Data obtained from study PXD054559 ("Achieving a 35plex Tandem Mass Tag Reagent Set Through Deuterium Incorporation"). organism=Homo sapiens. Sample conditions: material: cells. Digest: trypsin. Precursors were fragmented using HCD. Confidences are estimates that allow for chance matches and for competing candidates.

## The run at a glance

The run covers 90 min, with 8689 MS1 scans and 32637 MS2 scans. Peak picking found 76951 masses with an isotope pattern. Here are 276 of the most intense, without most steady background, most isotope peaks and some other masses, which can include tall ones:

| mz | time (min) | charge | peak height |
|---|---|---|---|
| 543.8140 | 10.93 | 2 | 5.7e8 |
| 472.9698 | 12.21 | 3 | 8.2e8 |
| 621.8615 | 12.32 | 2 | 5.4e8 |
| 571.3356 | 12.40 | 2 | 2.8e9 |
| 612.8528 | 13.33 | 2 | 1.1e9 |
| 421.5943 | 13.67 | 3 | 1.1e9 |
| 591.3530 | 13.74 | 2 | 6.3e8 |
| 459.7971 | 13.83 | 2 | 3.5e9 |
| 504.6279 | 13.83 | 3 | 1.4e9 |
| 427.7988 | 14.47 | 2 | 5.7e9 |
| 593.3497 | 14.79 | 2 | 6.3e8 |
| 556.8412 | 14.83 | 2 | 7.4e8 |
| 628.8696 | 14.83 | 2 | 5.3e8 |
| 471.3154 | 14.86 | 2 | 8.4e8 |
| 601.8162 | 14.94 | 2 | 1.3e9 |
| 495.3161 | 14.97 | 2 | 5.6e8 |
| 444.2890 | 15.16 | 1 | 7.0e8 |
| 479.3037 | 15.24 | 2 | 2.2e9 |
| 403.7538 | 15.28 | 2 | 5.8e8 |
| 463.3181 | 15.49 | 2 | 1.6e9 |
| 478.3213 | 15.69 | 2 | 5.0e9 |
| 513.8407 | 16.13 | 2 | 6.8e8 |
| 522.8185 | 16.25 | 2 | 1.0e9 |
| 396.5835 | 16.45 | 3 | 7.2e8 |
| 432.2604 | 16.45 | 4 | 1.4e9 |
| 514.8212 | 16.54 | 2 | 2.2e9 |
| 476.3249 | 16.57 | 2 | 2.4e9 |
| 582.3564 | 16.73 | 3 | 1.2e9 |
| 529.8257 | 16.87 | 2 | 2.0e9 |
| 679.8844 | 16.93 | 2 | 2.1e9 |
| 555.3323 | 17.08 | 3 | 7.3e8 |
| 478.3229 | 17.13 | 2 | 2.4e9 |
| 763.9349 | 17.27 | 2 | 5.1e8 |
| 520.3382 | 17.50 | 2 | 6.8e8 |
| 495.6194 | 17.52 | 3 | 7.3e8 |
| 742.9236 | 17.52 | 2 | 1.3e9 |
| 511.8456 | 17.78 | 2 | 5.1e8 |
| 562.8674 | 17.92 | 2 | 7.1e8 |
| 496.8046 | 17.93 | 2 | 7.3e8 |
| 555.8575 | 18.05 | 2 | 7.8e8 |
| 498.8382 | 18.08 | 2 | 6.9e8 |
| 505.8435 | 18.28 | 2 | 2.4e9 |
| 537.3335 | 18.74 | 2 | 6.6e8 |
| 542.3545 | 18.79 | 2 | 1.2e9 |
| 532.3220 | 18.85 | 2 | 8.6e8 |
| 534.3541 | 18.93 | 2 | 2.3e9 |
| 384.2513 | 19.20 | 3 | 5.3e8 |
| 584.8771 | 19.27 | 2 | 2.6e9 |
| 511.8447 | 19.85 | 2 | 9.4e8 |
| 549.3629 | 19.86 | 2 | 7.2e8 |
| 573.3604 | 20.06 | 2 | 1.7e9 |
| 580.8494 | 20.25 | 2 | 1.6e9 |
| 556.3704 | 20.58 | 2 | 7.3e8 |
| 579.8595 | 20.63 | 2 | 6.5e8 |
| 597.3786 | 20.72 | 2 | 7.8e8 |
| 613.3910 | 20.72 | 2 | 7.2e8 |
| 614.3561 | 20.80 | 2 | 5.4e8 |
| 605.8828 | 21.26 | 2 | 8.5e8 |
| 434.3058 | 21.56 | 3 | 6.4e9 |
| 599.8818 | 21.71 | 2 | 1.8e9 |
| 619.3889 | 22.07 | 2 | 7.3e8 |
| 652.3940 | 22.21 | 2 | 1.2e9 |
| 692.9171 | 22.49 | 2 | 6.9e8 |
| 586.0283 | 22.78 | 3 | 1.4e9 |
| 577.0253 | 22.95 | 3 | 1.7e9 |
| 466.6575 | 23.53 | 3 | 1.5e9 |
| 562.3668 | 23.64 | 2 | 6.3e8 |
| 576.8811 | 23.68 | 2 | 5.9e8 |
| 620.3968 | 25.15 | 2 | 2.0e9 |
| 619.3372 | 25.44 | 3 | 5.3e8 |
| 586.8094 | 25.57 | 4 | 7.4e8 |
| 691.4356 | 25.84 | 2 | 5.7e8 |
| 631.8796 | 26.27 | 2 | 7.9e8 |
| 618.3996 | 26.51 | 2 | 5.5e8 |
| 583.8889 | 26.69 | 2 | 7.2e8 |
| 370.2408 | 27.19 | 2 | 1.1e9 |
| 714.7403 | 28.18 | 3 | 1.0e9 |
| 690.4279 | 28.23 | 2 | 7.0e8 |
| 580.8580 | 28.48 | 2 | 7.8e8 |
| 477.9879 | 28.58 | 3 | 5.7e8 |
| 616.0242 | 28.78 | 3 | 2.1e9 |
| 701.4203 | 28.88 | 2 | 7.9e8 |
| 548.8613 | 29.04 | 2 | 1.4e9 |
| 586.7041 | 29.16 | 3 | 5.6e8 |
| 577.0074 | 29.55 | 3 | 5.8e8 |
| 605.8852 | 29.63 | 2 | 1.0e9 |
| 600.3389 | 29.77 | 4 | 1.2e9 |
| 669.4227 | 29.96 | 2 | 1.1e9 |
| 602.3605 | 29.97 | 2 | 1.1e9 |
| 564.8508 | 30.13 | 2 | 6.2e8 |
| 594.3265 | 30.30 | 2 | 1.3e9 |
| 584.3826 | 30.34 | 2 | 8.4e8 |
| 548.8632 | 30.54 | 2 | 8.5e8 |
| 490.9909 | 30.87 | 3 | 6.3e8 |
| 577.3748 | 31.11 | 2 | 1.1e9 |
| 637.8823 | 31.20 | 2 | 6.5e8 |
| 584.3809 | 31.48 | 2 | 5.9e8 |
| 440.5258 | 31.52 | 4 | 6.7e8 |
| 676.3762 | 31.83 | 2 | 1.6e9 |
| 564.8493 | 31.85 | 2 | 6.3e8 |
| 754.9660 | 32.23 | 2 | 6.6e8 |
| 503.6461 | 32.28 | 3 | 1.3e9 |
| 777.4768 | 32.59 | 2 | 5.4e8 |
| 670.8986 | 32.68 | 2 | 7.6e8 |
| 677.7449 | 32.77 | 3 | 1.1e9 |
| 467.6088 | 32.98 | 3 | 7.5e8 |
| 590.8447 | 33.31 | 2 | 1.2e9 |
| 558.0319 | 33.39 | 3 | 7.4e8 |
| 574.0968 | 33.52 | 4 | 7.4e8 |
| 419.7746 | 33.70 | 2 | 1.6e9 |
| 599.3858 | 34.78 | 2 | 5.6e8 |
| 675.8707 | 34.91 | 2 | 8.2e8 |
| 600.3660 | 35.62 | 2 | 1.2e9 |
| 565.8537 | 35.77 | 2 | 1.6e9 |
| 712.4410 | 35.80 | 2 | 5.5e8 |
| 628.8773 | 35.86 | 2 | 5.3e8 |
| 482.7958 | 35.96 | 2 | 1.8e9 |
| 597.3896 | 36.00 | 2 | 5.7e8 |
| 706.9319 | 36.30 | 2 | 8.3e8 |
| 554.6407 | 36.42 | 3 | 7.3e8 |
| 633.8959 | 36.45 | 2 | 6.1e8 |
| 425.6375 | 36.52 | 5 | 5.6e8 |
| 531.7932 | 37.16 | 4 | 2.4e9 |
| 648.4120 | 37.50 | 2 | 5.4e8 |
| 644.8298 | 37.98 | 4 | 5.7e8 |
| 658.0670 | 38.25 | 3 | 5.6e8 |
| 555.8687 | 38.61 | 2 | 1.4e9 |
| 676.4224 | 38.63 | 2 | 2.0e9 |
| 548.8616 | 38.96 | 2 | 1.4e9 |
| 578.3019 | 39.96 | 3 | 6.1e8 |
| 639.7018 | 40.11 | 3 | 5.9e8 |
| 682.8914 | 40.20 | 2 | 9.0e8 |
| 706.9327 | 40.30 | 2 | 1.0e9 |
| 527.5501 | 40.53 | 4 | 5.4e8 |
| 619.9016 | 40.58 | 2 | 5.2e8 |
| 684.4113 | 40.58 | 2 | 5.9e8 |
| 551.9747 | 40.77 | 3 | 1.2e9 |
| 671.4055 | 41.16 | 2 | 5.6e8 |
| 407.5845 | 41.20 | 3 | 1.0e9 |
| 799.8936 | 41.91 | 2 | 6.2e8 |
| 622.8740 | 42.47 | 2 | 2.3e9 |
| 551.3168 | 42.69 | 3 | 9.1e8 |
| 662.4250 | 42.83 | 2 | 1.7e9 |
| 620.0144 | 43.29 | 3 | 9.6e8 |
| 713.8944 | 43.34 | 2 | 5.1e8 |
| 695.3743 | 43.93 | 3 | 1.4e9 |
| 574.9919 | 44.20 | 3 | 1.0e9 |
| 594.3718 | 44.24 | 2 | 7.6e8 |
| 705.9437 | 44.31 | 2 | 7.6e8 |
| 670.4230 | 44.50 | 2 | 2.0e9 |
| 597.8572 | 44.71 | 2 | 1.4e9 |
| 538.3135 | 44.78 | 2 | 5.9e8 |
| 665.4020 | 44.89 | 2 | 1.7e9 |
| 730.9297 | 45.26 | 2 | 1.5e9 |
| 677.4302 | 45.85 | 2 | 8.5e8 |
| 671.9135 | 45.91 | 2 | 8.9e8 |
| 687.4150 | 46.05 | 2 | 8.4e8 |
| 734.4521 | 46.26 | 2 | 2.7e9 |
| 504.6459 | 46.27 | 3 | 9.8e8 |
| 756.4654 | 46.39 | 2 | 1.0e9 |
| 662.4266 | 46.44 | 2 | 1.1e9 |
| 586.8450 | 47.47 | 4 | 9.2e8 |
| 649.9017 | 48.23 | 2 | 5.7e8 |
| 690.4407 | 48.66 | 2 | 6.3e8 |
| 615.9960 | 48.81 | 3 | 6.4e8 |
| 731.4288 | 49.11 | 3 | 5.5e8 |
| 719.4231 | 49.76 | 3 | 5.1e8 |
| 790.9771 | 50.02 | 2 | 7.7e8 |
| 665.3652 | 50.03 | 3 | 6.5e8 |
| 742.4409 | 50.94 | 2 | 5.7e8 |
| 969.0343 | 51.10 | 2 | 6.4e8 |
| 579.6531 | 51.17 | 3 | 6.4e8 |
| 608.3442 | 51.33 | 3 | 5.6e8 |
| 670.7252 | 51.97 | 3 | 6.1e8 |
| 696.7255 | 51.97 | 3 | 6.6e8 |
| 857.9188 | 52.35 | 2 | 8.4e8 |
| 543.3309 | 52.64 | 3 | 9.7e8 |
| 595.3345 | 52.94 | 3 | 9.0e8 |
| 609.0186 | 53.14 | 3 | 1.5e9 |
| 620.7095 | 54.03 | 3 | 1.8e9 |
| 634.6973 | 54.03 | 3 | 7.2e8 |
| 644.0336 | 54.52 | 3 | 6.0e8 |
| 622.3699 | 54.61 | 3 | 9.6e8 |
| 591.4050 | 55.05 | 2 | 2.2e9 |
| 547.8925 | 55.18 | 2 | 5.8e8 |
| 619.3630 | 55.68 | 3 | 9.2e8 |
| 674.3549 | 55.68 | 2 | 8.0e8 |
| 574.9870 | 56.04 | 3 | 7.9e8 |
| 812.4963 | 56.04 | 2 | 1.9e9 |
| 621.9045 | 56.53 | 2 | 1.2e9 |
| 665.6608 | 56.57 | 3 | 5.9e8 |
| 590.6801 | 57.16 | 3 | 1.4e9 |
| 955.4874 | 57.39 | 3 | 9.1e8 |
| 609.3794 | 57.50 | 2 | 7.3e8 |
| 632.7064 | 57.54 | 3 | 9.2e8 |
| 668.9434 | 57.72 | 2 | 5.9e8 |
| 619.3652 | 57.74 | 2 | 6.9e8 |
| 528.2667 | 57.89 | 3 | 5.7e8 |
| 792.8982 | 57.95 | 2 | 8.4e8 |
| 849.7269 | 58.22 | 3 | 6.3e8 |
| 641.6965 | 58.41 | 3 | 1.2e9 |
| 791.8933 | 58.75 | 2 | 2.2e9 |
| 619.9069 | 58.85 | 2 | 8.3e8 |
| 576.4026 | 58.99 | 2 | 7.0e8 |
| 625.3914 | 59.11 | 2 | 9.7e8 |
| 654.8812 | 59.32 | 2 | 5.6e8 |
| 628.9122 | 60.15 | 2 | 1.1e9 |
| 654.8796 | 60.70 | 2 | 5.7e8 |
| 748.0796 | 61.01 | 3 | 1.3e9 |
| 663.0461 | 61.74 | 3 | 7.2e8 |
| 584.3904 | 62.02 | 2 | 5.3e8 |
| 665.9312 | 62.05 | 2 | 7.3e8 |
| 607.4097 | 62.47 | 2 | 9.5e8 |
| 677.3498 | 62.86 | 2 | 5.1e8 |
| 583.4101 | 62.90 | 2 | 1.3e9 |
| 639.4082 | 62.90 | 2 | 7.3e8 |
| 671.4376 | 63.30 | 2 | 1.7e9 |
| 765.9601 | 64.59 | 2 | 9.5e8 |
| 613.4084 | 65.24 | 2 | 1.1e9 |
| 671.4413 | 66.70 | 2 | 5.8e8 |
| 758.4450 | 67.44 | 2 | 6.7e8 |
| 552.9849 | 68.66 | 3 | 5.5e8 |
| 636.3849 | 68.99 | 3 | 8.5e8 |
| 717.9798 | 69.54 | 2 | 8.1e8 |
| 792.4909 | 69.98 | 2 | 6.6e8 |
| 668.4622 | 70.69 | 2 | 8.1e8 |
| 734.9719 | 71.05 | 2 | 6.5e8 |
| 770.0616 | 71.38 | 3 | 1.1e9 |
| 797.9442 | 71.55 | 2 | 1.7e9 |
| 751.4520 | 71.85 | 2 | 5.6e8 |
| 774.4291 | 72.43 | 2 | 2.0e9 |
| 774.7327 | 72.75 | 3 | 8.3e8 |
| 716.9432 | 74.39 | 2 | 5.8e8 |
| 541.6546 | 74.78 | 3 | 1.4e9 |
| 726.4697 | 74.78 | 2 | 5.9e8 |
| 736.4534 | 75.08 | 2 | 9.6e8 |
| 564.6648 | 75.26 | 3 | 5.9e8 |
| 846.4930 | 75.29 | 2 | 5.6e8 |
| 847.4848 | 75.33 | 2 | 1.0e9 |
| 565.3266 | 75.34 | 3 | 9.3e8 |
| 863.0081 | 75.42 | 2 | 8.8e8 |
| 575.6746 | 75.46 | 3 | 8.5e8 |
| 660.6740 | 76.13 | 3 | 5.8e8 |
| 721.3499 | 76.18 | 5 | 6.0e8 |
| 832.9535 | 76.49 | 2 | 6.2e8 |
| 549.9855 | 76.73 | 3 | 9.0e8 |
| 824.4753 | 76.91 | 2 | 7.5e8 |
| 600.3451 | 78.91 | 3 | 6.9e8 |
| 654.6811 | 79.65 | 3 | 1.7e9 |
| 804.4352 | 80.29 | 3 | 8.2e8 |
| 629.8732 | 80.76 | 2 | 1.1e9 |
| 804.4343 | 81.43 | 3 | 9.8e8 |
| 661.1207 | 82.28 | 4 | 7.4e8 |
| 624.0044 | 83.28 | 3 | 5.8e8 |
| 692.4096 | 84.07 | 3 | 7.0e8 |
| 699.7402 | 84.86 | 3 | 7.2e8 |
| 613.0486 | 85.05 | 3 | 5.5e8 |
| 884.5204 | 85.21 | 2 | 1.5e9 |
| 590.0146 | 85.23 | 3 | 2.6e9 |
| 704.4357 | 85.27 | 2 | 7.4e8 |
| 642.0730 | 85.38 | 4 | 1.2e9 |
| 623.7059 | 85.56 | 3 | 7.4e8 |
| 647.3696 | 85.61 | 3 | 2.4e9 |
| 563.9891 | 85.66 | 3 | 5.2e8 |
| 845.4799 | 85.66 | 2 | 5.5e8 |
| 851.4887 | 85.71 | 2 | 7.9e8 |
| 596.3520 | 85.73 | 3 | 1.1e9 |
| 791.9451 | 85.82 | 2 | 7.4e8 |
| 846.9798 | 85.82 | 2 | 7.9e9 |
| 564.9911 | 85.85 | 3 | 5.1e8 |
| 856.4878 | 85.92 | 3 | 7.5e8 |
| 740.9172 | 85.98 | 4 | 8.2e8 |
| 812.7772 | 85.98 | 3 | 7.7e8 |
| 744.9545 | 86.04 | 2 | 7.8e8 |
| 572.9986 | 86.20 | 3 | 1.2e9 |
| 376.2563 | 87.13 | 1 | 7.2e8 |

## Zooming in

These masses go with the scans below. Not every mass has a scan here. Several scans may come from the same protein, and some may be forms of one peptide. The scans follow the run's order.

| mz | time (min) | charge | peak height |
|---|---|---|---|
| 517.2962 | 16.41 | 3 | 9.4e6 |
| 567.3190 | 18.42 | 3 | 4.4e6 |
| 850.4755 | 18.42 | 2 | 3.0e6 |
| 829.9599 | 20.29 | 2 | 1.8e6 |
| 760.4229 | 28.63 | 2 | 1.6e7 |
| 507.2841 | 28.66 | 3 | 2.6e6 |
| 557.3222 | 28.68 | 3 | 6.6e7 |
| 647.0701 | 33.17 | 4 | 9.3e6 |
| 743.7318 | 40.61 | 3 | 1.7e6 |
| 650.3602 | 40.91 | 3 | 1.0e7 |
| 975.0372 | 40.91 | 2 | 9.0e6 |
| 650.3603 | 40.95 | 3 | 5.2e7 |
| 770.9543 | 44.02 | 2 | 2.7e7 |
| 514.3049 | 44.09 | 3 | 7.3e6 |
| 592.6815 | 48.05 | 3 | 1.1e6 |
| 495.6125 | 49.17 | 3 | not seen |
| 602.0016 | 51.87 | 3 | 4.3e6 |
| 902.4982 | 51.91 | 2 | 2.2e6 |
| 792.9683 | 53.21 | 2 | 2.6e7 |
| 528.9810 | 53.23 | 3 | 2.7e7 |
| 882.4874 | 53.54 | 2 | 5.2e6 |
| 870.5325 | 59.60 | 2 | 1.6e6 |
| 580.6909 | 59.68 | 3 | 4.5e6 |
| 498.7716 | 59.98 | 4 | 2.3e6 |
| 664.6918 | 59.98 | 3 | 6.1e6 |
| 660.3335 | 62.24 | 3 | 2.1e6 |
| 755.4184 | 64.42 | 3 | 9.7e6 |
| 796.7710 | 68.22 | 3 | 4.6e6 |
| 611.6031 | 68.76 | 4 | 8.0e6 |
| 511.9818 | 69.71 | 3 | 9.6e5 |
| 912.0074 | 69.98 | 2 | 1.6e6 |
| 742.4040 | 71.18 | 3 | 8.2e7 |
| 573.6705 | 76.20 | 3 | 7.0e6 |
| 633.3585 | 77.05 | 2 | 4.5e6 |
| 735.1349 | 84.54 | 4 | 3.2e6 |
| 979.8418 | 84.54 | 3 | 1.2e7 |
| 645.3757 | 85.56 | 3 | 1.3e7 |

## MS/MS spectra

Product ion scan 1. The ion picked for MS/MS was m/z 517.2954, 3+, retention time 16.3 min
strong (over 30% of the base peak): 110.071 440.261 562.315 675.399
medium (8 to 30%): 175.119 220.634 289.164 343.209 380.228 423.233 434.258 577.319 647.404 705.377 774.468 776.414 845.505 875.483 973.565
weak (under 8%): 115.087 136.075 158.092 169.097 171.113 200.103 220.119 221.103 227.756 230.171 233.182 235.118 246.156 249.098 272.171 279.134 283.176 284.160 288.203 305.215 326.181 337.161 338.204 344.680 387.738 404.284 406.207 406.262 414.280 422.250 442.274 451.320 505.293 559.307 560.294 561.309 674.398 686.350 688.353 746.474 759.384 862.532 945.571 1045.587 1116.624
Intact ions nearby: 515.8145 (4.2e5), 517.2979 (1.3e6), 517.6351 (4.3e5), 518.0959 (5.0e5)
Best candidate: (tmtpro)-EAGLVAQHPPAR (prob. 0.99)
Ions assigned: 175.119 (y1 +R), 246.156 (y2 +A), 343.209 (y3 +P), 440.261 (y4 +P), 220.634 (y4^2+), 577.319 (y5 +H), 289.164 (y5^2+), 705.377 (y6 +Q), 776.414 (y7 +A), 875.483 (y8 +V), 1045.587 (y10 +GL), 1116.624 (y11 +A), 434.258 (b1 +(tmtpro)-E), 505.293 (b2 +A), 562.315 (b3 +G), 675.399 (b4 +L), 774.468 (b5 +V), 845.505 (b6 +A), 973.565 (b7 +Q), 158.092 (y1-NH3), 326.181 (y3-NH3), 422.250 (y4-H2O), 423.233 (y4-NH3), 560.294 (y5-NH3), 688.353 (y6-NH3), 344.680 (y6-NH3^2+), 759.384 (y7-NH3), 406.262 (a1), 647.404 (a4), 746.474 (a5), 945.571 (a7), 169.097 (internal PA), 171.113 (internal GL), 200.103 (internal AQ), 235.118 (internal HP), 337.161 (internal AQH), 110.071 (H immonium), 305.215 (tag ion)

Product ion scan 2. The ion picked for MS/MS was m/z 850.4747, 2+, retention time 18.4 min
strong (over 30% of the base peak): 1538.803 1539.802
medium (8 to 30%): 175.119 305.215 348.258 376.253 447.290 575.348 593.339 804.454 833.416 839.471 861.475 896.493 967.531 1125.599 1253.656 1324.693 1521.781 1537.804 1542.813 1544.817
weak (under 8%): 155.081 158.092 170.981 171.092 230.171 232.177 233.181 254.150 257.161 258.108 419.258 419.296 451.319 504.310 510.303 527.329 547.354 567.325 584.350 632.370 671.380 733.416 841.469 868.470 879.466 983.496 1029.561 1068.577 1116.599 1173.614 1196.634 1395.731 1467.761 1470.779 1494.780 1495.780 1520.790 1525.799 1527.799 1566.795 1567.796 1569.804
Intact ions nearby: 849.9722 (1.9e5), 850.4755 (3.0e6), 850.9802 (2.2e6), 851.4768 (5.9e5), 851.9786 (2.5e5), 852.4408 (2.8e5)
Best candidate: (tmtpro)-AAGAGTAGPASGPGVVR (prob. 0.99)
Ions assigned: 175.119 (y1 +R), 527.329 (y5), 584.350 (y6 +G), 671.380 (y7 +S), 839.471 (y9 +PA), 896.493 (y10 +G), 967.531 (y11 +A), 1068.577 (y12 +T), 1125.599 (y13 +G), 1196.634 (y14 +A), 1253.656 (y15 +G), 1324.693 (y16 +A), 376.253 (b1 +(tmtpro)-A), 447.290 (b2 +A), 504.310 (b3 +G), 575.348 (b4 +A), 632.370 (b5 +G), 733.416 (b6 +T), 804.454 (b7 +A), 861.475 (b8 +G), 1029.561 (b10 +PA), 1116.599 (b11 +S), 1173.614 (b12 +G), 158.092 (y1-NH3), 257.161 (y2-NH3), 510.303 (y5-NH3), 567.325 (y6-NH3), 879.466 (y10-NH3), 348.258 (a1), 419.296 (a2), 547.354 (a4), 841.469 (parent-H2O^2+), 155.081 (internal GP), 254.150 (internal PGV), 305.215 (tag ion)

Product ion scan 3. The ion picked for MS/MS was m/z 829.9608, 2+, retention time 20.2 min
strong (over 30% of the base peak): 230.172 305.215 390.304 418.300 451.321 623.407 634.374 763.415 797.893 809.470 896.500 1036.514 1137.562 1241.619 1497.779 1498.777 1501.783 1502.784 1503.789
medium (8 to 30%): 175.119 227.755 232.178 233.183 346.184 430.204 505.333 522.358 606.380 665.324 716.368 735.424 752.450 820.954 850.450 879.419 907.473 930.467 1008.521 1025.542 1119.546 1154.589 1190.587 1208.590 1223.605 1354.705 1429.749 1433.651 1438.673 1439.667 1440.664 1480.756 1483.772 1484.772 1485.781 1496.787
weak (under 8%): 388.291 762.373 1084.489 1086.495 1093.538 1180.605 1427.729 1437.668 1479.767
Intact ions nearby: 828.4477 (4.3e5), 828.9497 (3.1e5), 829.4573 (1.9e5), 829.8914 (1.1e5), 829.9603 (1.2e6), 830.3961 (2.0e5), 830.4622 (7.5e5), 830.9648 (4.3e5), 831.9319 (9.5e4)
Best candidate: (tmtpro)-ISEESGETAK(tmtpro) (prob. 0.99)
Ions assigned: 451.321 (y1 +K(tmtpro)), 522.358 (y2 +A), 623.407 (y3 +T), 752.450 (y4 +E), 809.470 (y5 +G), 896.500 (y6 +S), 1025.542 (y7 +E), 1154.589 (y8 +E), 1241.619 (y9 +S), 418.300 (b1 +(tmtpro)-I), 505.333 (b2 +S), 634.374 (b3 +E), 763.415 (b4 +E), 850.450 (b5 +S), 907.473 (b6 +G), 1036.514 (b7 +E), 1137.562 (b8 +T), 1208.590 (b9 +A), 735.424 (y4-NH3), 1008.521 (y7-NH3), 1223.605 (y9-H2O), 1119.546 (b8-H2O), 1190.587 (b9-H2O), 390.304 (a1), 606.380 (a3), 1180.605 (a9), 820.954 (parent-H2O^2+), 305.215 (tag ion)

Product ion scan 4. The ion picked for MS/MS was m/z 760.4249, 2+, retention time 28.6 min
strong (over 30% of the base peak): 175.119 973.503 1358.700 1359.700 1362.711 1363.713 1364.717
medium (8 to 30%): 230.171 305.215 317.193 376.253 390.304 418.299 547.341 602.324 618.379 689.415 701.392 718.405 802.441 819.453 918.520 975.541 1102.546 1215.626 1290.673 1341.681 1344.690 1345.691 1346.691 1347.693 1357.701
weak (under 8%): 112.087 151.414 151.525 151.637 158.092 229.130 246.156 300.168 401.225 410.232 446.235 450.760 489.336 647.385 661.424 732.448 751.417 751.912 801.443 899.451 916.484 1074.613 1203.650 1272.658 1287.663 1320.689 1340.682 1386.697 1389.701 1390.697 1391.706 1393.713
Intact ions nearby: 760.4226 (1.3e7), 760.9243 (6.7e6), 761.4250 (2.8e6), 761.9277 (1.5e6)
Best candidate: (tmtpro)-LEGNTVGVEAAR (prob. 0.99)
Ions assigned: 175.119 (y1 +R), 246.156 (y2 +A), 317.193 (y3 +A), 446.235 (y4 +E), 602.324 (y6 +GV), 701.392 (y7 +V), 802.441 (y8 +T), 916.484 (y9 +N), 973.503 (y10 +G), 1102.546 (y11 +E), 418.299 (b1 +(tmtpro)-L), 547.341 (b2 +E), 718.405 (b4 +GN), 819.453 (b5 +T), 918.520 (b6 +V), 975.541 (b7 +G), 1074.613 (b8 +V), 1203.650 (b9 +E), 158.092 (y1-NH3), 229.130 (y2-NH3), 300.168 (y3-NH3), 899.451 (y9-NH3), 801.443 (b5-H2O), 390.304 (a1), 751.417 (parent-H2O^2+), 751.912 (parent-NH3^2+), 112.087 (R-NH3 immonium), 305.215 (tag ion)

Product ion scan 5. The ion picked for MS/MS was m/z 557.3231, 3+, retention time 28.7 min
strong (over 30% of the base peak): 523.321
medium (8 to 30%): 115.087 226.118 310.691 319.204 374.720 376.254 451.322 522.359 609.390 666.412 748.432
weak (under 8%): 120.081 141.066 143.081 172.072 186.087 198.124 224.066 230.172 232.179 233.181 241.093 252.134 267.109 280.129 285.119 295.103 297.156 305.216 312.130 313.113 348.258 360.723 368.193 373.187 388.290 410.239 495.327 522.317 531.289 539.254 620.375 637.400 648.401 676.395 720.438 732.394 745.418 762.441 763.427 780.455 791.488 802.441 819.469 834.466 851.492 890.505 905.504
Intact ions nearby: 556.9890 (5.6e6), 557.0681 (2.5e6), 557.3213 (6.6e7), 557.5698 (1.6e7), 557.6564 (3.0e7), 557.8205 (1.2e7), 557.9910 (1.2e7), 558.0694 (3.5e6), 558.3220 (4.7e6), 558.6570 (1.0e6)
Best candidate: (tmtpro)-AFPQAANGSAK(tmtpro) (prob. 0.99)
Ions assigned: 451.322 (y1 +K(tmtpro)), 522.359 (y2 +A), 609.390 (y3 +S), 666.412 (y4 +G), 780.455 (y5 +N), 851.492 (y6 +A), 376.254 (b1 +(tmtpro)-A), 523.321 (b2 +F), 620.375 (b3 +P), 748.432 (b4 +Q), 819.469 (b5 +A), 890.505 (b6 +A), 648.401 (y4-H2O), 762.441 (y5-H2O), 763.427 (y5-NH3), 834.466 (y6-NH3), 905.504 (y7-NH3), 802.441 (b5-NH3), 348.258 (a1), 495.327 (a2), 720.438 (a4), 115.087 (internal AA-CO), 143.081 (internal AA), 172.072 (internal NG), 186.087 (internal AN), 198.124 (internal PQ-CO), 226.118 (internal PQ), 297.156 (internal PQA), 368.193 (internal PQAA), 373.187 (internal FPQ), 539.254 (internal PQAANG), 120.081 (F immonium), 305.216 (tag ion)

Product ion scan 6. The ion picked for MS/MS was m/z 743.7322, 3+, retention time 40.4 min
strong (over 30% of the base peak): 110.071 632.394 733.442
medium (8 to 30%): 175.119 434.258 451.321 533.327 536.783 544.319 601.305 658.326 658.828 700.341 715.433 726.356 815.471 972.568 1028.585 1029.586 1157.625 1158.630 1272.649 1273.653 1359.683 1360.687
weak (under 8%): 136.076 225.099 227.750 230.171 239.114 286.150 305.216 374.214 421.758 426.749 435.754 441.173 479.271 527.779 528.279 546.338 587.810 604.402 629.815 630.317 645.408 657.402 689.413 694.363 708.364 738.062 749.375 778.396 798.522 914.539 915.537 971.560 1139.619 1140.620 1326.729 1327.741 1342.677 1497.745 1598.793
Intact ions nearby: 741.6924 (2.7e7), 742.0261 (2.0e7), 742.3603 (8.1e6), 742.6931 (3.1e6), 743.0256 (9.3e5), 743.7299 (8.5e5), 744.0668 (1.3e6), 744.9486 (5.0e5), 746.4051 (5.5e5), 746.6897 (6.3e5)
Best candidate: (tmtpro)-EVVTHSDEGGVASLGLAQR (prob. 0.99)
Ions assigned: 175.119 (y1 +R), 374.214 (y3 +AQ), 544.319 (y5 +GL), 657.402 (y6 +L), 815.471 (y8 +AS), 914.539 (y9 +V), 971.560 (y10 +G), 1028.585 (y11 +G), 1157.625 (y12 +E), 1272.649 (y13 +D), 1359.683 (y14 +S), 434.258 (b1 +(tmtpro)-E), 533.327 (b2 +V), 632.394 (b3 +V), 733.442 (b4 +T), 435.754 (b5^2+ +H), 479.271 (b6^2+ +S), 536.783 (b7^2+ +D), 601.305 (b8^2+ +E), 629.815 (b9^2+ +G), 658.326 (b10^2+ +G), 286.150 (y2-NH3), 1139.619 (y12-H2O), 715.433 (b4-H2O), 426.749 (b5-H2O^2+), 527.779 (b7-H2O^2+), 604.402 (a3), 738.062 (parent-NH3^3+), 225.099 (internal HS), 239.114 (internal TH), 441.173 (internal THSD), 110.071 (H immonium), 305.216 (tag ion), 630.317 (b9^2+ 13C), 658.828 (b10^2+ 13C), 972.568 (y10 13C), 1029.586 (y11 13C), 1158.630 (y12 13C), 1273.653 (y13 13C), 1360.687 (y14 13C)

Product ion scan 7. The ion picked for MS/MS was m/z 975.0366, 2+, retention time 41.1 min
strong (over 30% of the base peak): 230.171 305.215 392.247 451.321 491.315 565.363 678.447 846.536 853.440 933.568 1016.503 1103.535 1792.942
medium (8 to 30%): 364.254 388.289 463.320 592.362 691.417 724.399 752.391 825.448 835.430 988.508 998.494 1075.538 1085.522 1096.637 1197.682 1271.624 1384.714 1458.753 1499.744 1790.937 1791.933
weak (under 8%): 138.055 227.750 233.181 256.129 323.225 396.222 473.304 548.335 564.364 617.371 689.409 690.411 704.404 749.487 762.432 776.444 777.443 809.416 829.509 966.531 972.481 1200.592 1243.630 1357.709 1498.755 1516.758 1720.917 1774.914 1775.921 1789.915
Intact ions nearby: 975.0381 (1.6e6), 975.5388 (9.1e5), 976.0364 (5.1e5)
Best candidate: (tmtpro)-SVTC(cam)TYSPALNK(tmtpro) (prob. 0.99)
Ions assigned: 451.321 (y1 +K(tmtpro)), 565.363 (y2 +N), 678.447 (y3 +L), 749.487 (y4 +A), 846.536 (y5 +P), 933.568 (y6 +S), 1096.637 (y7 +Y), 1197.682 (y8 +T), 1357.709 (y9 +C(cam)), 1458.753 (y10 +T), 392.247 (b1 +(tmtpro)-S), 491.315 (b2 +V), 592.362 (b3 +T), 752.391 (b4 +C(cam)), 853.440 (b5 +T), 1016.503 (b6 +Y), 1103.535 (b7 +S), 1200.592 (b8 +P), 1271.624 (b9 +A), 1384.714 (b10 +L), 1498.755 (b11 +N), 548.335 (y2-NH3), 829.509 (y5-NH3), 473.304 (b2-H2O), 835.430 (b5-H2O), 998.494 (b6-H2O), 1085.522 (b7-H2O), 364.254 (a1), 463.320 (a2), 564.364 (a3), 724.399 (a4), 825.448 (a5), 988.508 (a6), 1075.538 (a7), 1243.630 (a9), 966.531 (parent-NH3^2+), 256.129 (internal SPA), 396.222 (internal PALN), 305.215 (tag ion)

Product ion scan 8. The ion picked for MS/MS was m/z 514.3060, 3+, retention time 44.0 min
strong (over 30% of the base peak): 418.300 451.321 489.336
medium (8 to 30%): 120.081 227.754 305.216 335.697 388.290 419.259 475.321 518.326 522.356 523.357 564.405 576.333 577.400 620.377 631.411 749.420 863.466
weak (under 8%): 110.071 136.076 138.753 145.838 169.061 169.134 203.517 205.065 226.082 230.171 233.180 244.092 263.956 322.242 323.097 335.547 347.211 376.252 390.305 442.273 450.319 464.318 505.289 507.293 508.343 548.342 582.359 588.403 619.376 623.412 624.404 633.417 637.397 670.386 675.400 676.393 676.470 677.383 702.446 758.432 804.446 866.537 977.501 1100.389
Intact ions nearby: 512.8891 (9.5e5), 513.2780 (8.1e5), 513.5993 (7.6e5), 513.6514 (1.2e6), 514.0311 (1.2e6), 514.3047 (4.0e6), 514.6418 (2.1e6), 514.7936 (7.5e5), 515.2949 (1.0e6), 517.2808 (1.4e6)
Best candidate: (tmtpro)-LAMENNIK(tmtpro) (prob. 0.95)
Ions assigned: 451.321 (y1 +K(tmtpro)), 564.405 (y2 +I), 418.300 (b1 +(tmtpro)-L), 489.336 (b2 +A), 620.377 (b3 +M), 749.420 (b4 +E), 863.466 (b5 +N), 977.501 (b6 +N), 390.305 (a1), 226.082 (internal EN-H2O), 244.092 (internal EN), 305.216 (tag ion)

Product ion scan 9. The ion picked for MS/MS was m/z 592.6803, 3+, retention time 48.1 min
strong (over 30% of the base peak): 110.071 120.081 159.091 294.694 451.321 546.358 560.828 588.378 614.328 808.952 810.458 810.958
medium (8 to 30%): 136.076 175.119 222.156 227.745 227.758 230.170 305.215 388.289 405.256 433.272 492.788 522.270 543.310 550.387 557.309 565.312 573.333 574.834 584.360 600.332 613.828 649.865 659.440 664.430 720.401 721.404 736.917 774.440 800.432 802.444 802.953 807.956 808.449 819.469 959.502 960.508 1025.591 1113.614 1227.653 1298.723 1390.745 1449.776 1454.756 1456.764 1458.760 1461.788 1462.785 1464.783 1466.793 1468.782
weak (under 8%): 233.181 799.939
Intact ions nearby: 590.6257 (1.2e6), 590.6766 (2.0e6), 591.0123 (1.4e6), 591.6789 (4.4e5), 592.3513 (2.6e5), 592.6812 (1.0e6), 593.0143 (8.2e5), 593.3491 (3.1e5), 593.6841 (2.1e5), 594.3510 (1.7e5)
Best candidate: (tmtpro)-REFVFENVK(tmtpro) (prob. 0.90)
Ions assigned: 451.321 (y1 +K(tmtpro)), 550.387 (y2 +V), 664.430 (y3 +N), 613.828 (b7^2+), 573.333 (b2-NH3), 720.401 (b3-NH3), 819.469 (b4-NH3), 120.081 (F immonium), 305.215 (tag ion)

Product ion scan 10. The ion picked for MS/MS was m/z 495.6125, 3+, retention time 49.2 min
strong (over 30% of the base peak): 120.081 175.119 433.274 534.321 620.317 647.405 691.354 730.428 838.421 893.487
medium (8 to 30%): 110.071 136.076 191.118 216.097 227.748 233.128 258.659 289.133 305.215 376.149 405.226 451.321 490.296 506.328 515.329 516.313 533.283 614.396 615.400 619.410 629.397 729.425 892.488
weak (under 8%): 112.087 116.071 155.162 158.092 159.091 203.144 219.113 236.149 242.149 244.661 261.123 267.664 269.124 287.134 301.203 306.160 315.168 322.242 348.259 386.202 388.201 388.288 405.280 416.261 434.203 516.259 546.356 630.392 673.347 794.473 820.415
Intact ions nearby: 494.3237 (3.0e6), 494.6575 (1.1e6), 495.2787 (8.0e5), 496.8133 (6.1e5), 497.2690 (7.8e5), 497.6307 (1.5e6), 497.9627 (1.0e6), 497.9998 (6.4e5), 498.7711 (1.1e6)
Best candidate: (tmtpro)-QTLFASQVMR (prob. 0.99)
Ions assigned: 175.119 (y1 +R), 306.160 (y2 +M), 405.226 (y3 +V), 533.283 (y4 +Q), 620.317 (y5 +S), 691.354 (y6 +A), 838.421 (y7 +F), 433.274 (b1 +(tmtpro)-Q), 534.321 (b2 +T), 647.405 (b3 +L), 794.473 (b4 +F), 158.092 (y1-NH3), 289.133 (y2-NH3), 388.201 (y3-NH3), 516.259 (y4-NH3), 673.347 (y6-H2O), 820.415 (y7-H2O), 516.313 (b2-H2O), 629.397 (b3-H2O), 405.280 (a1), 506.328 (a2), 619.410 (a3), 191.118 (internal FA-CO), 216.097 (internal SQ), 219.113 (internal FA), 269.124 (internal ASQ-H2O), 287.134 (internal ASQ), 315.168 (internal SQV), 386.202 (internal ASQV), 434.203 (internal FASQ), 112.087 (R-NH3 immonium), 120.081 (F immonium), 305.215 (tag ion)

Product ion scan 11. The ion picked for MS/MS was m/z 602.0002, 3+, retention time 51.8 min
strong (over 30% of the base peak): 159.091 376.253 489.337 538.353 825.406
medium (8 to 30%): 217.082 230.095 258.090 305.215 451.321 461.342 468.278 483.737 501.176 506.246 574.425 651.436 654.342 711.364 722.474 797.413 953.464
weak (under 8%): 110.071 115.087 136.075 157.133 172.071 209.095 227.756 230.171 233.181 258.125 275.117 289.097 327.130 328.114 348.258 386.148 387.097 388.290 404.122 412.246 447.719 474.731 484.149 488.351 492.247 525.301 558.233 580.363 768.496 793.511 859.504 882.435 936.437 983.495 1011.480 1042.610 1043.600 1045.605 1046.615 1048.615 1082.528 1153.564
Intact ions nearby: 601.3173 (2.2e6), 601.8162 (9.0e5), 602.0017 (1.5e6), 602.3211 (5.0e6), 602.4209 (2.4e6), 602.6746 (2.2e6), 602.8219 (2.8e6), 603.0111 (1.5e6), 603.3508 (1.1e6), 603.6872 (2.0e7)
Best candidate: (tmtpro)-YGEGNWAAISK(tmtpro) (prob. 0.99)
Ions assigned: 451.321 (y1 +K(tmtpro)), 538.353 (y2 +S), 651.436 (y3 +I), 722.474 (y4 +A), 793.511 (y5 +A), 468.278 (b1 +(tmtpro)-Y), 525.301 (b2 +G), 654.342 (b3 +E), 711.364 (b4 +G), 825.406 (b5 +N), 1011.480 (b6 +W), 1082.528 (b7 +A), 1153.564 (b8 +A), 797.413 (a5), 983.495 (a6), 172.071 (internal GN), 258.125 (internal WA), 136.075 (Y immonium), 159.091 (W immonium), 305.215 (tag ion)

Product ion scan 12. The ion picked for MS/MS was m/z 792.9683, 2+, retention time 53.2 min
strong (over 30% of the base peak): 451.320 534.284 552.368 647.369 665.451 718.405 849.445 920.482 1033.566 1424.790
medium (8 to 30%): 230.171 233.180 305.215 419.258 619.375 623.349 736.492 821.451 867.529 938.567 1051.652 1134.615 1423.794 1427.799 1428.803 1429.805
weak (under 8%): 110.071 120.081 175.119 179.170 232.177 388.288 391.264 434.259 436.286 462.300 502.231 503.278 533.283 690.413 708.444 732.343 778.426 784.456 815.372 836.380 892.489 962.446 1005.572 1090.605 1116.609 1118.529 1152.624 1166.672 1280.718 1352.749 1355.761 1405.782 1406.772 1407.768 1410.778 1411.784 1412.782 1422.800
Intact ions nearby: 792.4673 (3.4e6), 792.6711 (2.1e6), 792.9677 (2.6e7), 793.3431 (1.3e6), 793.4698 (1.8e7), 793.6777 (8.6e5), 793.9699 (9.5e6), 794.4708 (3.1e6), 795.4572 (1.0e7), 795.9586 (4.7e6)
Best candidate: (tmtpro)-NDIAMAITK(tmtpro) (prob. 0.99)
Ions assigned: 451.320 (y1 +K(tmtpro)), 552.368 (y2 +T), 665.451 (y3 +I), 736.492 (y4 +A), 867.529 (y5 +M), 938.567 (y6 +A), 1051.652 (y7 +I), 1166.672 (y8 +D), 419.258 (b1 +(tmtpro)-N), 534.284 (b2 +D), 647.369 (b3 +I), 718.405 (b4 +A), 849.445 (b5 +M), 920.482 (b6 +A), 1033.566 (b7 +I), 1134.615 (b8 +T), 1116.609 (b8-H2O), 391.264 (a1), 619.375 (a3), 690.413 (a4), 821.451 (a5), 892.489 (a6), 1005.572 (a7), 784.456 (parent-NH3^2+), 305.215 (tag ion)

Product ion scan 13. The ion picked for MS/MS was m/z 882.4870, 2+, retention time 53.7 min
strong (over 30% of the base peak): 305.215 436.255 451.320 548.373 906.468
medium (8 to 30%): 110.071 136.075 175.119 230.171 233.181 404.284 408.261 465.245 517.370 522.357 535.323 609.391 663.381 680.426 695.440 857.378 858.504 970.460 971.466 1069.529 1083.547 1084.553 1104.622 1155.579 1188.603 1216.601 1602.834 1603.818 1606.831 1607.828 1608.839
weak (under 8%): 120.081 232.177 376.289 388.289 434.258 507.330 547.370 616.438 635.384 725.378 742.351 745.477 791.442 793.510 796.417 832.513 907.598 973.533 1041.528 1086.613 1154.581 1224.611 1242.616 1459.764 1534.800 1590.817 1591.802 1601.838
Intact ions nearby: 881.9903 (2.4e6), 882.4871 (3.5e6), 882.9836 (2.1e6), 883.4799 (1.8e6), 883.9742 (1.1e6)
Best candidate: (tmtpro)-MVQQDYFPK(tmtpro) (prob. 0.99)
Ions assigned: 451.320 (y1 +K(tmtpro)), 548.373 (y2 +P), 695.440 (y3 +F), 858.504 (y4 +Y), 973.533 (y5 +D), 436.255 (b1 +(tmtpro)-M), 535.323 (b2 +V), 663.381 (b3 +Q), 791.442 (b4 +Q), 906.468 (b5 +D), 1069.529 (b6 +Y), 1216.601 (b7 +F), 408.261 (a1), 507.330 (a2), 635.384 (a3), 1188.603 (a7), 120.081 (F immonium), 136.075 (Y immonium), 305.215 (tag ion)

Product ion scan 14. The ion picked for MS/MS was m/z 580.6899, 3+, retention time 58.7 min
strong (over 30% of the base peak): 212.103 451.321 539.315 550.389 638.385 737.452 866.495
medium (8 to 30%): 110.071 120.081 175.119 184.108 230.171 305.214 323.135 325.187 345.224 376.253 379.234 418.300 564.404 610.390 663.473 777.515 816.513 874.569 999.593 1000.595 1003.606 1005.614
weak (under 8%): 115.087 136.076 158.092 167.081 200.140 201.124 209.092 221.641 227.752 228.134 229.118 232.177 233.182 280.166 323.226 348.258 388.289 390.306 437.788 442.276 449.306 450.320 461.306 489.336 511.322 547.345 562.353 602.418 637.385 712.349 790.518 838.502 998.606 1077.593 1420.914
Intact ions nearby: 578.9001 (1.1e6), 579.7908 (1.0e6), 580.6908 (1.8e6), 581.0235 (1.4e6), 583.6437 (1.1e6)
Best candidate: (tmtpro)-AYVVEPNLVK(tmtpro) (prob. 0.99)
Ions assigned: 451.321 (y1 +K(tmtpro)), 550.389 (y2 +V), 663.473 (y3 +L), 777.515 (y4 +N), 874.569 (y5 +P), 437.788 (y5^2+), 1003.606 (y6 +E), 376.253 (b1 +(tmtpro)-A), 539.315 (b2 +Y), 638.385 (b3 +V), 737.452 (b4 +V), 866.495 (b5 +E), 1077.593 (b7 +PN), 348.258 (a1), 511.322 (a2), 610.390 (a3), 838.502 (a5), 184.108 (internal PN-CO), 200.140 (internal NL-CO), 201.124 (internal VE-CO), 212.103 (internal PN), 228.134 (internal NL), 229.118 (internal VE), 325.187 (internal PNL), 136.076 (Y immonium), 305.214 (tag ion)

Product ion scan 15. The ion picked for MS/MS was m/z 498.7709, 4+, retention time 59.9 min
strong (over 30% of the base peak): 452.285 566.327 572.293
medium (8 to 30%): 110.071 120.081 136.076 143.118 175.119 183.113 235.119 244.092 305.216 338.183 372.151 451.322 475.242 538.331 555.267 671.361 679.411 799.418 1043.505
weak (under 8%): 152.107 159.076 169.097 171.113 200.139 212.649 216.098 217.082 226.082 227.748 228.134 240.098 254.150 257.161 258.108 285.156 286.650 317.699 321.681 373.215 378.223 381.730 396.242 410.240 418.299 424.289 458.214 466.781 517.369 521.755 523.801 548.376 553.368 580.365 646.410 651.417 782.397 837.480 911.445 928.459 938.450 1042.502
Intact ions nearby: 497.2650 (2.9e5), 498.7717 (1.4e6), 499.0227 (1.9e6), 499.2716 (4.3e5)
Best candidate: (tmtpro)-FNLTGLNEQVPHYR (prob. 0.99)
Ions assigned: 175.119 (y1 +R), 338.183 (y2 +Y), 475.242 (y3 +H), 572.293 (y4 +P), 286.650 (y4^2+), 671.361 (y5 +V), 799.418 (y6 +Q), 928.459 (y7 +E), 1042.502 (y8 +N), 521.755 (y8^2+), 452.285 (b1 +(tmtpro)-F), 566.327 (b2 +N), 679.411 (b3 +L), 837.480 (b5 +TG), 458.214 (y3-NH3), 555.267 (y4-NH3), 782.397 (y6-NH3), 911.445 (y7-NH3), 424.289 (a1), 538.331 (a2), 651.417 (a3), 143.118 (internal GL-CO), 159.076 (internal TG), 171.113 (internal GL), 200.139 (internal NL-CO), 216.098 (internal NE-CO), 226.082 (internal NE-H2O), 228.134 (internal NL), 235.119 (internal PH), 240.098 (internal EQ-H2O), 244.092 (internal NE), 258.108 (internal EQ), 285.156 (internal GLN), 372.151 (internal NEQ), 110.071 (H immonium), 120.081 (F immonium), 136.076 (Y immonium), 305.216 (tag ion), 1043.505 (y8 13C)

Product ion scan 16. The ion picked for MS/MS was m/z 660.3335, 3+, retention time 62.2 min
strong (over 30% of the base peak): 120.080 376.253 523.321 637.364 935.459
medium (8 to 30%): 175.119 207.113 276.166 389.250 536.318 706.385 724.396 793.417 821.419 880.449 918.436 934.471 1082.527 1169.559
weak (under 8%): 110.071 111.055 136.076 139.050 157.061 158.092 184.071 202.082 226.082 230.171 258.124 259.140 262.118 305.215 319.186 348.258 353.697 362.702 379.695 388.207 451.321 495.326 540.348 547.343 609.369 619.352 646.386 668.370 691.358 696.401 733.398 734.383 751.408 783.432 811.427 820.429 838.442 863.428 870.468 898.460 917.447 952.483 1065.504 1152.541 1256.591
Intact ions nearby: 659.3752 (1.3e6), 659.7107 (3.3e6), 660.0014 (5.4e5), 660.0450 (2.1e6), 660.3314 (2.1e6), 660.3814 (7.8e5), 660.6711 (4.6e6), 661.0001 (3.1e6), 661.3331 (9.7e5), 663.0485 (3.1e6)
Best candidate: none found

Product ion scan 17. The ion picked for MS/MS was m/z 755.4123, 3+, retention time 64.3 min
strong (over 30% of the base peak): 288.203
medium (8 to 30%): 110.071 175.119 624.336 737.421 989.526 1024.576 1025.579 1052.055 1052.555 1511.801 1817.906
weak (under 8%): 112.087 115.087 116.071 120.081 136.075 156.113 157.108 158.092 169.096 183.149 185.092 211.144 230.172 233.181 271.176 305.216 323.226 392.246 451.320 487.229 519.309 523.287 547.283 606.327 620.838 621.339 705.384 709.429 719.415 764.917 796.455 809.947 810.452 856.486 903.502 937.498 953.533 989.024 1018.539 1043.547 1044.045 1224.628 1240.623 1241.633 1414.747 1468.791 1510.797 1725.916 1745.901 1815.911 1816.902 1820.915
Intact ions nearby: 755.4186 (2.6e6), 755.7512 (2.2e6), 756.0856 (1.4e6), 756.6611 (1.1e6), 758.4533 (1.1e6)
Best candidate: (tmtpro)-SMTLPSYRPAPLVSGDLR (prob. 0.90)
Ions assigned: 175.119 (y1 +R), 288.203 (y2 +L), 547.283 (y5 +SGD), 856.486 (y8 +PLV), 1024.576 (y10 +PA), 392.246 (b1 +(tmtpro)-S), 523.287 (b2 +M), 624.336 (b3 +T), 737.421 (b4 +L), 620.838 (b8^2+), 809.947 (b12^2+), 989.024 (b16^2+), 157.108 (y1-H2O), 158.092 (y1-NH3), 271.176 (y2-NH3), 1510.797 (y14-NH3), 606.327 (b3-H2O), 719.415 (b4-H2O), 169.096 (internal PA), 183.149 (internal LP-CO), 185.092 (internal PS), 211.144 (internal LP), 112.087 (R-NH3 immonium), 136.075 (Y immonium), 305.216 (tag ion), 1025.579 (y10 13C)

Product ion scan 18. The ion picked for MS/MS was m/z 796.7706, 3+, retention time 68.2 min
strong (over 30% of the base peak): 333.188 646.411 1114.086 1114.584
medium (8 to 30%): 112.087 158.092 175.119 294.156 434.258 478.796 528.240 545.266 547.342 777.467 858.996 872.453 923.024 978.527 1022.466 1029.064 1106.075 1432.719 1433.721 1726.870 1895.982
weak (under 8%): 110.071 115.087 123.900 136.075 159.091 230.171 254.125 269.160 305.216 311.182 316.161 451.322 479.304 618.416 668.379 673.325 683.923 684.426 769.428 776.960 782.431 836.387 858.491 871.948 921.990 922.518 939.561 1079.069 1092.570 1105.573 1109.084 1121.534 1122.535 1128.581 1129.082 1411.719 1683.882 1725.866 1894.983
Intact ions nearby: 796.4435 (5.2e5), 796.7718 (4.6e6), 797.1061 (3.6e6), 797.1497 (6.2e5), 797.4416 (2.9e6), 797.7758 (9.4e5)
Best candidate: (tmtpro)-ELVPGRPTLVWYQPDGTR (prob. 0.99)
Ions assigned: 175.119 (y1 +R), 333.188 (y3 +GT), 545.266 (y5 +PD), 673.325 (y6 +Q), 836.387 (y7 +Y), 1022.466 (y8 +W), 1121.534 (y9 +V), 1432.719 (y12 +PTL), 871.948 (y15^2+ +PGR), 434.258 (b1 +(tmtpro)-E), 547.342 (b2 +L), 646.411 (b3 +V), 478.796 (b6^2+ +PGR), 683.923 (b10^2+), 776.960 (b11^2+ +W), 858.491 (b12^2+ +Y), 922.518 (b13^2+ +Q), 158.092 (y1-NH3), 316.161 (y3-NH3), 528.240 (y5-NH3), 1725.866 (y15-NH3), 939.561 (b6-NH3), 618.416 (a3), 311.182 (internal PGR), 112.087 (R-NH3 immonium), 136.075 (Y immonium), 159.091 (W immonium), 305.216 (tag ion), 684.426 (b10^2+ 13C), 923.024 (b13^2+ 13C), 1122.535 (y9 13C), 1433.721 (y12 13C)

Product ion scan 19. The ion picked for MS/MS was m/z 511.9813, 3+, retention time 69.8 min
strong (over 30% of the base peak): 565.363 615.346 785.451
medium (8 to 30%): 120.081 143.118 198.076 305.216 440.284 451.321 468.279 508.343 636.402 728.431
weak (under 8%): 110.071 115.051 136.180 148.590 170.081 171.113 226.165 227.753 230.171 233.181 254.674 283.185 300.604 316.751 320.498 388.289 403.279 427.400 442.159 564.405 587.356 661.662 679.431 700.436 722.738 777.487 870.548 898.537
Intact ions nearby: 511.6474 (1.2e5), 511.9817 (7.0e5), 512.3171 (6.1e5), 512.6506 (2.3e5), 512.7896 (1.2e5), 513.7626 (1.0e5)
Best candidate: (tmtpro)-YFLGIAGGK(tmtpro) (prob. 0.99)
Ions assigned: 451.321 (y1 +K(tmtpro)), 226.165 (y1^2+), 508.343 (y2 +G), 254.674 (y2^2+), 565.363 (y3 +G), 283.185 (y3^2+), 636.402 (y4 +A), 468.279 (b1 +(tmtpro)-Y), 615.346 (b2 +F), 728.431 (b3 +L), 785.451 (b4 +G), 898.537 (b5 +I), 440.284 (a1), 587.356 (a2), 700.436 (a3), 115.051 (internal GG), 143.118 (internal LG-CO), 171.113 (internal LG), 120.081 (F immonium), 305.216 (tag ion)

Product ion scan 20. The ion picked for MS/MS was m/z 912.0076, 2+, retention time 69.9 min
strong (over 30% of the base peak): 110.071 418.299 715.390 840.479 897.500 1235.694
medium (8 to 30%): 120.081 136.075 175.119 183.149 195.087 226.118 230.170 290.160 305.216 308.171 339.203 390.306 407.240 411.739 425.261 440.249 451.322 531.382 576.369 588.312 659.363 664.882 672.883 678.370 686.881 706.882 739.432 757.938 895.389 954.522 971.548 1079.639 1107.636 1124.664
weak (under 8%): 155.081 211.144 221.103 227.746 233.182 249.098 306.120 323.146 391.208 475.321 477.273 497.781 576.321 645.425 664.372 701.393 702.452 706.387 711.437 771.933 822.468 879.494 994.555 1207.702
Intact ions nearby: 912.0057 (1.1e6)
Best candidate: (tmtpro)-IGTYTGPLQHGIVY (prob. 0.99)
Ions assigned: 588.312 (y5), 418.299 (b1 +(tmtpro)-I), 475.321 (b2 +G), 576.369 (b3 +T), 739.432 (b4 +Y), 840.479 (b5 +T), 897.500 (b6 +G), 994.555 (b7 +P), 1107.636 (b8 +L), 1235.694 (b9 +Q), 686.881 (b10^2+ +H), 715.390 (b11^2+ +G), 771.933 (b12^2+ +I), 822.468 (b5-H2O), 879.494 (b6-H2O), 678.370 (b10-NH3^2+), 706.387 (b11-H2O^2+), 706.882 (b11-NH3^2+), 390.306 (a1), 711.437 (a4), 1079.639 (a8), 1207.702 (a9), 155.081 (internal GP), 183.149 (internal PL-CO), 195.087 (internal HG), 211.144 (internal PL), 308.171 (internal HGI), 323.146 (internal QHG), 339.203 (internal PLQ), 407.240 (internal HGIV), 110.071 (H immonium), 136.075 (Y immonium), 305.216 (tag ion)

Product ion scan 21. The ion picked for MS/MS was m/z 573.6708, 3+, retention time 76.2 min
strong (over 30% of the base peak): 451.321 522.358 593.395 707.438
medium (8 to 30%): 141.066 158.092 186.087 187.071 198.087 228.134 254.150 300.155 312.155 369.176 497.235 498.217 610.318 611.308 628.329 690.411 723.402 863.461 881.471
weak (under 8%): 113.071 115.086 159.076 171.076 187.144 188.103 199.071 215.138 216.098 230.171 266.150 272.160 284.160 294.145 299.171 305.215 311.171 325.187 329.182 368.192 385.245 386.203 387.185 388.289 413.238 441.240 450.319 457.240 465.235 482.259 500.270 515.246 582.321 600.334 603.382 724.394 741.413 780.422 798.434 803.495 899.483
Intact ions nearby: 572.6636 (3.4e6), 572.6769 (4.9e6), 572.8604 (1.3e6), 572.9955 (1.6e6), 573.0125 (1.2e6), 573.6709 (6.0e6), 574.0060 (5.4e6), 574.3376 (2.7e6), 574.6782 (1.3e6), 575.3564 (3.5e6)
Best candidate: QSLGELIGTLNAAK(tmtpro) (prob. 0.99)
Ions assigned: 451.321 (y1 +K(tmtpro)), 522.358 (y2 +A), 593.395 (y3 +A), 707.438 (y4 +N), 216.098 (b2 +QS), 329.182 (b3 +L), 386.203 (b4 +G), 515.246 (b5 +E), 628.329 (b6 +L), 741.413 (b7 +I), 798.434 (b8 +G), 899.483 (b9 +T), 690.411 (y4-NH3), 803.495 (y5-NH3), 198.087 (b2-H2O), 199.071 (b2-NH3), 311.171 (b3-H2O), 312.155 (b3-NH3), 368.192 (b4-H2O), 369.176 (b4-NH3), 497.235 (b5-H2O), 498.217 (b5-NH3), 610.318 (b6-H2O), 611.308 (b6-NH3), 723.402 (b7-H2O), 724.394 (b7-NH3), 780.422 (b8-H2O), 881.471 (b9-H2O), 188.103 (a2), 600.334 (a6), 141.066 (internal GT-H2O), 158.092 (internal NA-CO), 159.076 (internal GT), 186.087 (internal NA), 187.071 (internal GE), 187.144 (internal TL-CO), 215.138 (internal TL), 228.134 (internal LN), 254.150 (internal IGT-H2O), 272.160 (internal IGT), 299.171 (internal LNA), 300.155 (internal LGE), 385.245 (internal LIGT), 387.185 (internal SLGE), 413.238 (internal LGEL), 305.215 (tag ion)

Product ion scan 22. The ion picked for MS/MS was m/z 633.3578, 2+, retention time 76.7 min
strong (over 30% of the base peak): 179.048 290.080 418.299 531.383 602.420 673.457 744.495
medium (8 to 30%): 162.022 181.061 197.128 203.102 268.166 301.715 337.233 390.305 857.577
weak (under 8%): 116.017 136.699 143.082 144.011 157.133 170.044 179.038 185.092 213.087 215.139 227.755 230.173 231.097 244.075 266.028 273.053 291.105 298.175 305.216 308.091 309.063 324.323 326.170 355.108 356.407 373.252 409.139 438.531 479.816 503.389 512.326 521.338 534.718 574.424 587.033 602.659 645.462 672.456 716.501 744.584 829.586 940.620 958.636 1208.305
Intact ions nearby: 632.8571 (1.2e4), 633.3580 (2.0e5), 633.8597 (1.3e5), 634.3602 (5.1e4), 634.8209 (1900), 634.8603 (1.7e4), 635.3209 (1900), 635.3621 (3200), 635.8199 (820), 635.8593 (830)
Best candidate: (tmtpro)-ILAAALTEC(cam) (prob. 0.99)
Ions assigned: 179.048 (y1 +C(cam)), 308.091 (y2 +E), 409.139 (y3 +T), 418.299 (b1 +(tmtpro)-I), 531.383 (b2 +L), 602.420 (b3 +A), 673.457 (b4 +A), 744.495 (b5 +A), 857.577 (b6 +L), 290.080 (y2-H2O), 940.620 (b7-H2O), 390.305 (a1), 503.389 (a2), 574.424 (a3), 645.462 (a4), 716.501 (a5), 829.586 (a6), 143.082 (internal AA), 197.128 (internal LT-H2O), 203.102 (internal TE-CO), 213.087 (internal TE-H2O), 215.139 (internal LT), 231.097 (internal TE), 305.216 (tag ion)

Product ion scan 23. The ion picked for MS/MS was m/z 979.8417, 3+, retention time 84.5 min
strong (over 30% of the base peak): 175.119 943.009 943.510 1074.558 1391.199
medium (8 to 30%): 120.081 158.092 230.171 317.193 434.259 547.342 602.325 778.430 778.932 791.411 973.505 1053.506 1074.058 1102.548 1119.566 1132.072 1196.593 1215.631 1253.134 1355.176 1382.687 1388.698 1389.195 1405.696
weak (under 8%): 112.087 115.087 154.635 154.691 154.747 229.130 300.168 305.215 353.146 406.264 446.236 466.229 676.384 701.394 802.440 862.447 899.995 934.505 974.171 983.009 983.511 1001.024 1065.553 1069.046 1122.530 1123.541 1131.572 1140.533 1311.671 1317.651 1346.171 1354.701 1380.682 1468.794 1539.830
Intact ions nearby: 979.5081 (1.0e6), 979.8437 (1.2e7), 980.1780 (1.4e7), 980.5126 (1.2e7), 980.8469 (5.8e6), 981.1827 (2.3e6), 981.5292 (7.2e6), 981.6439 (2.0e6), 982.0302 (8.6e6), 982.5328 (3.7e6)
Compared with scan 4, this peptide measures about 1417.67 Da heavier. The peaks in common include that scan's y1, y3, y4, y6, y7, y8, y10 and y11.
Best candidate: (tmtpro)-EIEDFDSLEALRLEGNTVGVEAAR (prob. 0.99)
Ions assigned: 175.119 (y1 +R), 317.193 (y3 +AA), 446.236 (y4 +E), 602.325 (y6 +GV), 701.394 (y7 +V), 802.440 (y8 +T), 973.505 (y10 +GN), 1102.548 (y11 +E), 1215.631 (y12 +L), 778.430 (y15^2+ +ALR), 943.009 (y18^2+ +SLE), 1074.058 (y20^2+ +FD), 1131.572 (y21^2+ +D), 434.259 (b1 +(tmtpro)-E), 547.342 (b2 +I), 676.384 (b3 +E), 791.411 (b4 +D), 1053.506 (b6 +FD), 1140.533 (b7 +S), 983.009 (b14^2+), 158.092 (y1-NH3), 229.130 (y2-NH3), 300.168 (y3-NH3), 1354.701 (y13-NH3), 934.505 (y18-NH3^2+), 1065.553 (y20-NH3^2+), 1122.530 (b7-H2O), 406.264 (a1), 974.171 (parent-NH3^3+), 112.087 (R-NH3 immonium), 120.081 (F immonium), 305.215 (tag ion), 778.932 (y15^2+ 13C), 943.510 (y18^2+ 13C), 983.511 (b14^2+ 13C), 1123.541 (b7-H2O 13C)

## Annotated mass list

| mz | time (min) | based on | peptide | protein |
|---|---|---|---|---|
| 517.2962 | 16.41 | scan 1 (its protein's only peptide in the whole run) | (tmtpro)-EAGLVAQHPPAR | CHLSN (rests on one peptide) |
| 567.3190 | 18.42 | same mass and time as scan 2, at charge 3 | (tmtpro)-AAGAGTAGPASGPGVVR | TERF2 |
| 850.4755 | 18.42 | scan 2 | (tmtpro)-AAGAGTAGPASGPGVVR | TERF2 |
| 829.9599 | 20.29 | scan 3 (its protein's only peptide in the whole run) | (tmtpro)-ISEESGETAK(tmtpro) | CABIN1 (rests on one peptide) |
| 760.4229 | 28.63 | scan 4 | (tmtpro)-LEGNTVGVEAAR | RANGAP1 |
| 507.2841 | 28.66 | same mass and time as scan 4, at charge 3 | (tmtpro)-LEGNTVGVEAAR | RANGAP1 |
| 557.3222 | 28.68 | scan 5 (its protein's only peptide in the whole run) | (tmtpro)-AFPQAANGSAK(tmtpro) | LYPLA2 (rests on one peptide) |
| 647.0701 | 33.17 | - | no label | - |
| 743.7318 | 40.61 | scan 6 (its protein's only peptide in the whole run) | (tmtpro)-EVVTHSDEGGVASLGLAQR | TROAP (rests on one peptide) |
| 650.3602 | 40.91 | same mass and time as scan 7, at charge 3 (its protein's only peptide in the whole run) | (tmtpro)-SVTC(cam)TYSPALNK(tmtpro) | TP53 (rests on one peptide) |
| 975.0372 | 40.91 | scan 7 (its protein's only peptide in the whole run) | (tmtpro)-SVTC(cam)TYSPALNK(tmtpro) | TP53 (rests on one peptide) |
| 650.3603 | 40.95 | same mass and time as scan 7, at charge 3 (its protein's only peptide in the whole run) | (tmtpro)-SVTC(cam)TYSPALNK(tmtpro) | TP53 (rests on one peptide) |
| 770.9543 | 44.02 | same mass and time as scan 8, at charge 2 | (tmtpro)-LAMENNIK(tmtpro) | DBT |
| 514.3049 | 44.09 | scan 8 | (tmtpro)-LAMENNIK(tmtpro) | DBT |
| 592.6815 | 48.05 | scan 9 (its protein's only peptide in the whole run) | (tmtpro)-REFVFENVK(tmtpro) | OCRL (rests on one peptide) |
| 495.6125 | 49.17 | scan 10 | (tmtpro)-QTLFASQVMR | NT5C2 |
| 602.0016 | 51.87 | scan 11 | (tmtpro)-YGEGNWAAISK(tmtpro) | TERF2 |
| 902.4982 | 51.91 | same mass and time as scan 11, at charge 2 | (tmtpro)-YGEGNWAAISK(tmtpro) | TERF2 |
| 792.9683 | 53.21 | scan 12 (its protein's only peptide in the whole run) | (tmtpro)-NDIAMAITK(tmtpro) | NFYC (rests on one peptide) |
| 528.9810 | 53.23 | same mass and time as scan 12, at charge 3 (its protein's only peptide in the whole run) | (tmtpro)-NDIAMAITK(tmtpro) | NFYC (rests on one peptide) |
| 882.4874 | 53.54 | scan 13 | (tmtpro)-MVQQDYFPK(tmtpro) | RANGAP1 |
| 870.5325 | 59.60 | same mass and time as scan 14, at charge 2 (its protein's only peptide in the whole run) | (tmtpro)-AYVVEPNLVK(tmtpro) | PGAP4 (rests on one peptide) |
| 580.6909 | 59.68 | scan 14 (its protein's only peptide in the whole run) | (tmtpro)-AYVVEPNLVK(tmtpro) | PGAP4 (rests on one peptide) |
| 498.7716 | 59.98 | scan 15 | (tmtpro)-FNLTGLNEQVPHYR | CSNK2B |
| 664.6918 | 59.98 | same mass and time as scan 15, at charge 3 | (tmtpro)-FNLTGLNEQVPHYR | CSNK2B |
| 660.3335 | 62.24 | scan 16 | no label | - |
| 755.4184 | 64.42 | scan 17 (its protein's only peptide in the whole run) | (tmtpro)-SMTLPSYRPAPLVSGDLR | RAB11FIP1 (rests on one peptide) |
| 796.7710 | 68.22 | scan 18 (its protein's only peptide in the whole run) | (tmtpro)-ELVPGRPTLVWYQPDGTR | ADAM15 (rests on one peptide) |
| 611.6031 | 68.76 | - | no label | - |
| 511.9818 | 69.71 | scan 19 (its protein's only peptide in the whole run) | (tmtpro)-YFLGIAGGK(tmtpro) | BRCA1 (rests on one peptide) |
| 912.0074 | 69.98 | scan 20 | (tmtpro)-IGTYTGPLQHGIVY | NT5C2 |
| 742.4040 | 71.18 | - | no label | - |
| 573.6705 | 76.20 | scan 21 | QSLGELIGTLNAAK(tmtpro) | TPI1 |
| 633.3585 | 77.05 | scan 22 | (tmtpro)-ILAAALTEC(cam) | RANGAP1 |
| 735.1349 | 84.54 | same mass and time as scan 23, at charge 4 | (tmtpro)-EIEDFDSLEALRLEGNTVGVEAAR | RANGAP1 |
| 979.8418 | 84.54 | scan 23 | (tmtpro)-EIEDFDSLEALRLEGNTVGVEAAR | RANGAP1 |
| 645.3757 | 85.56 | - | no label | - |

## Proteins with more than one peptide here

- Scans 2 and 11: 2 peptides of Telomeric repeat-binding factor 2 (TERF2, Q15554). These scans cover residues 2-18 and 507-517 of its 542 residues.
- Scans 4, 13, 22 and 23: 4 peptides of Ran GTPase-activating protein 1 (RANGAP1, P46060). These scans cover residues 44-67, 161-169 and 545-553 of its 587 residues.
- Scans 10 and 20: 2 peptides of Cytosolic purine 5'-nucleotidase (NT5C2, P49902). These scans cover residues 314-327 and 447-456 of its 561 residues.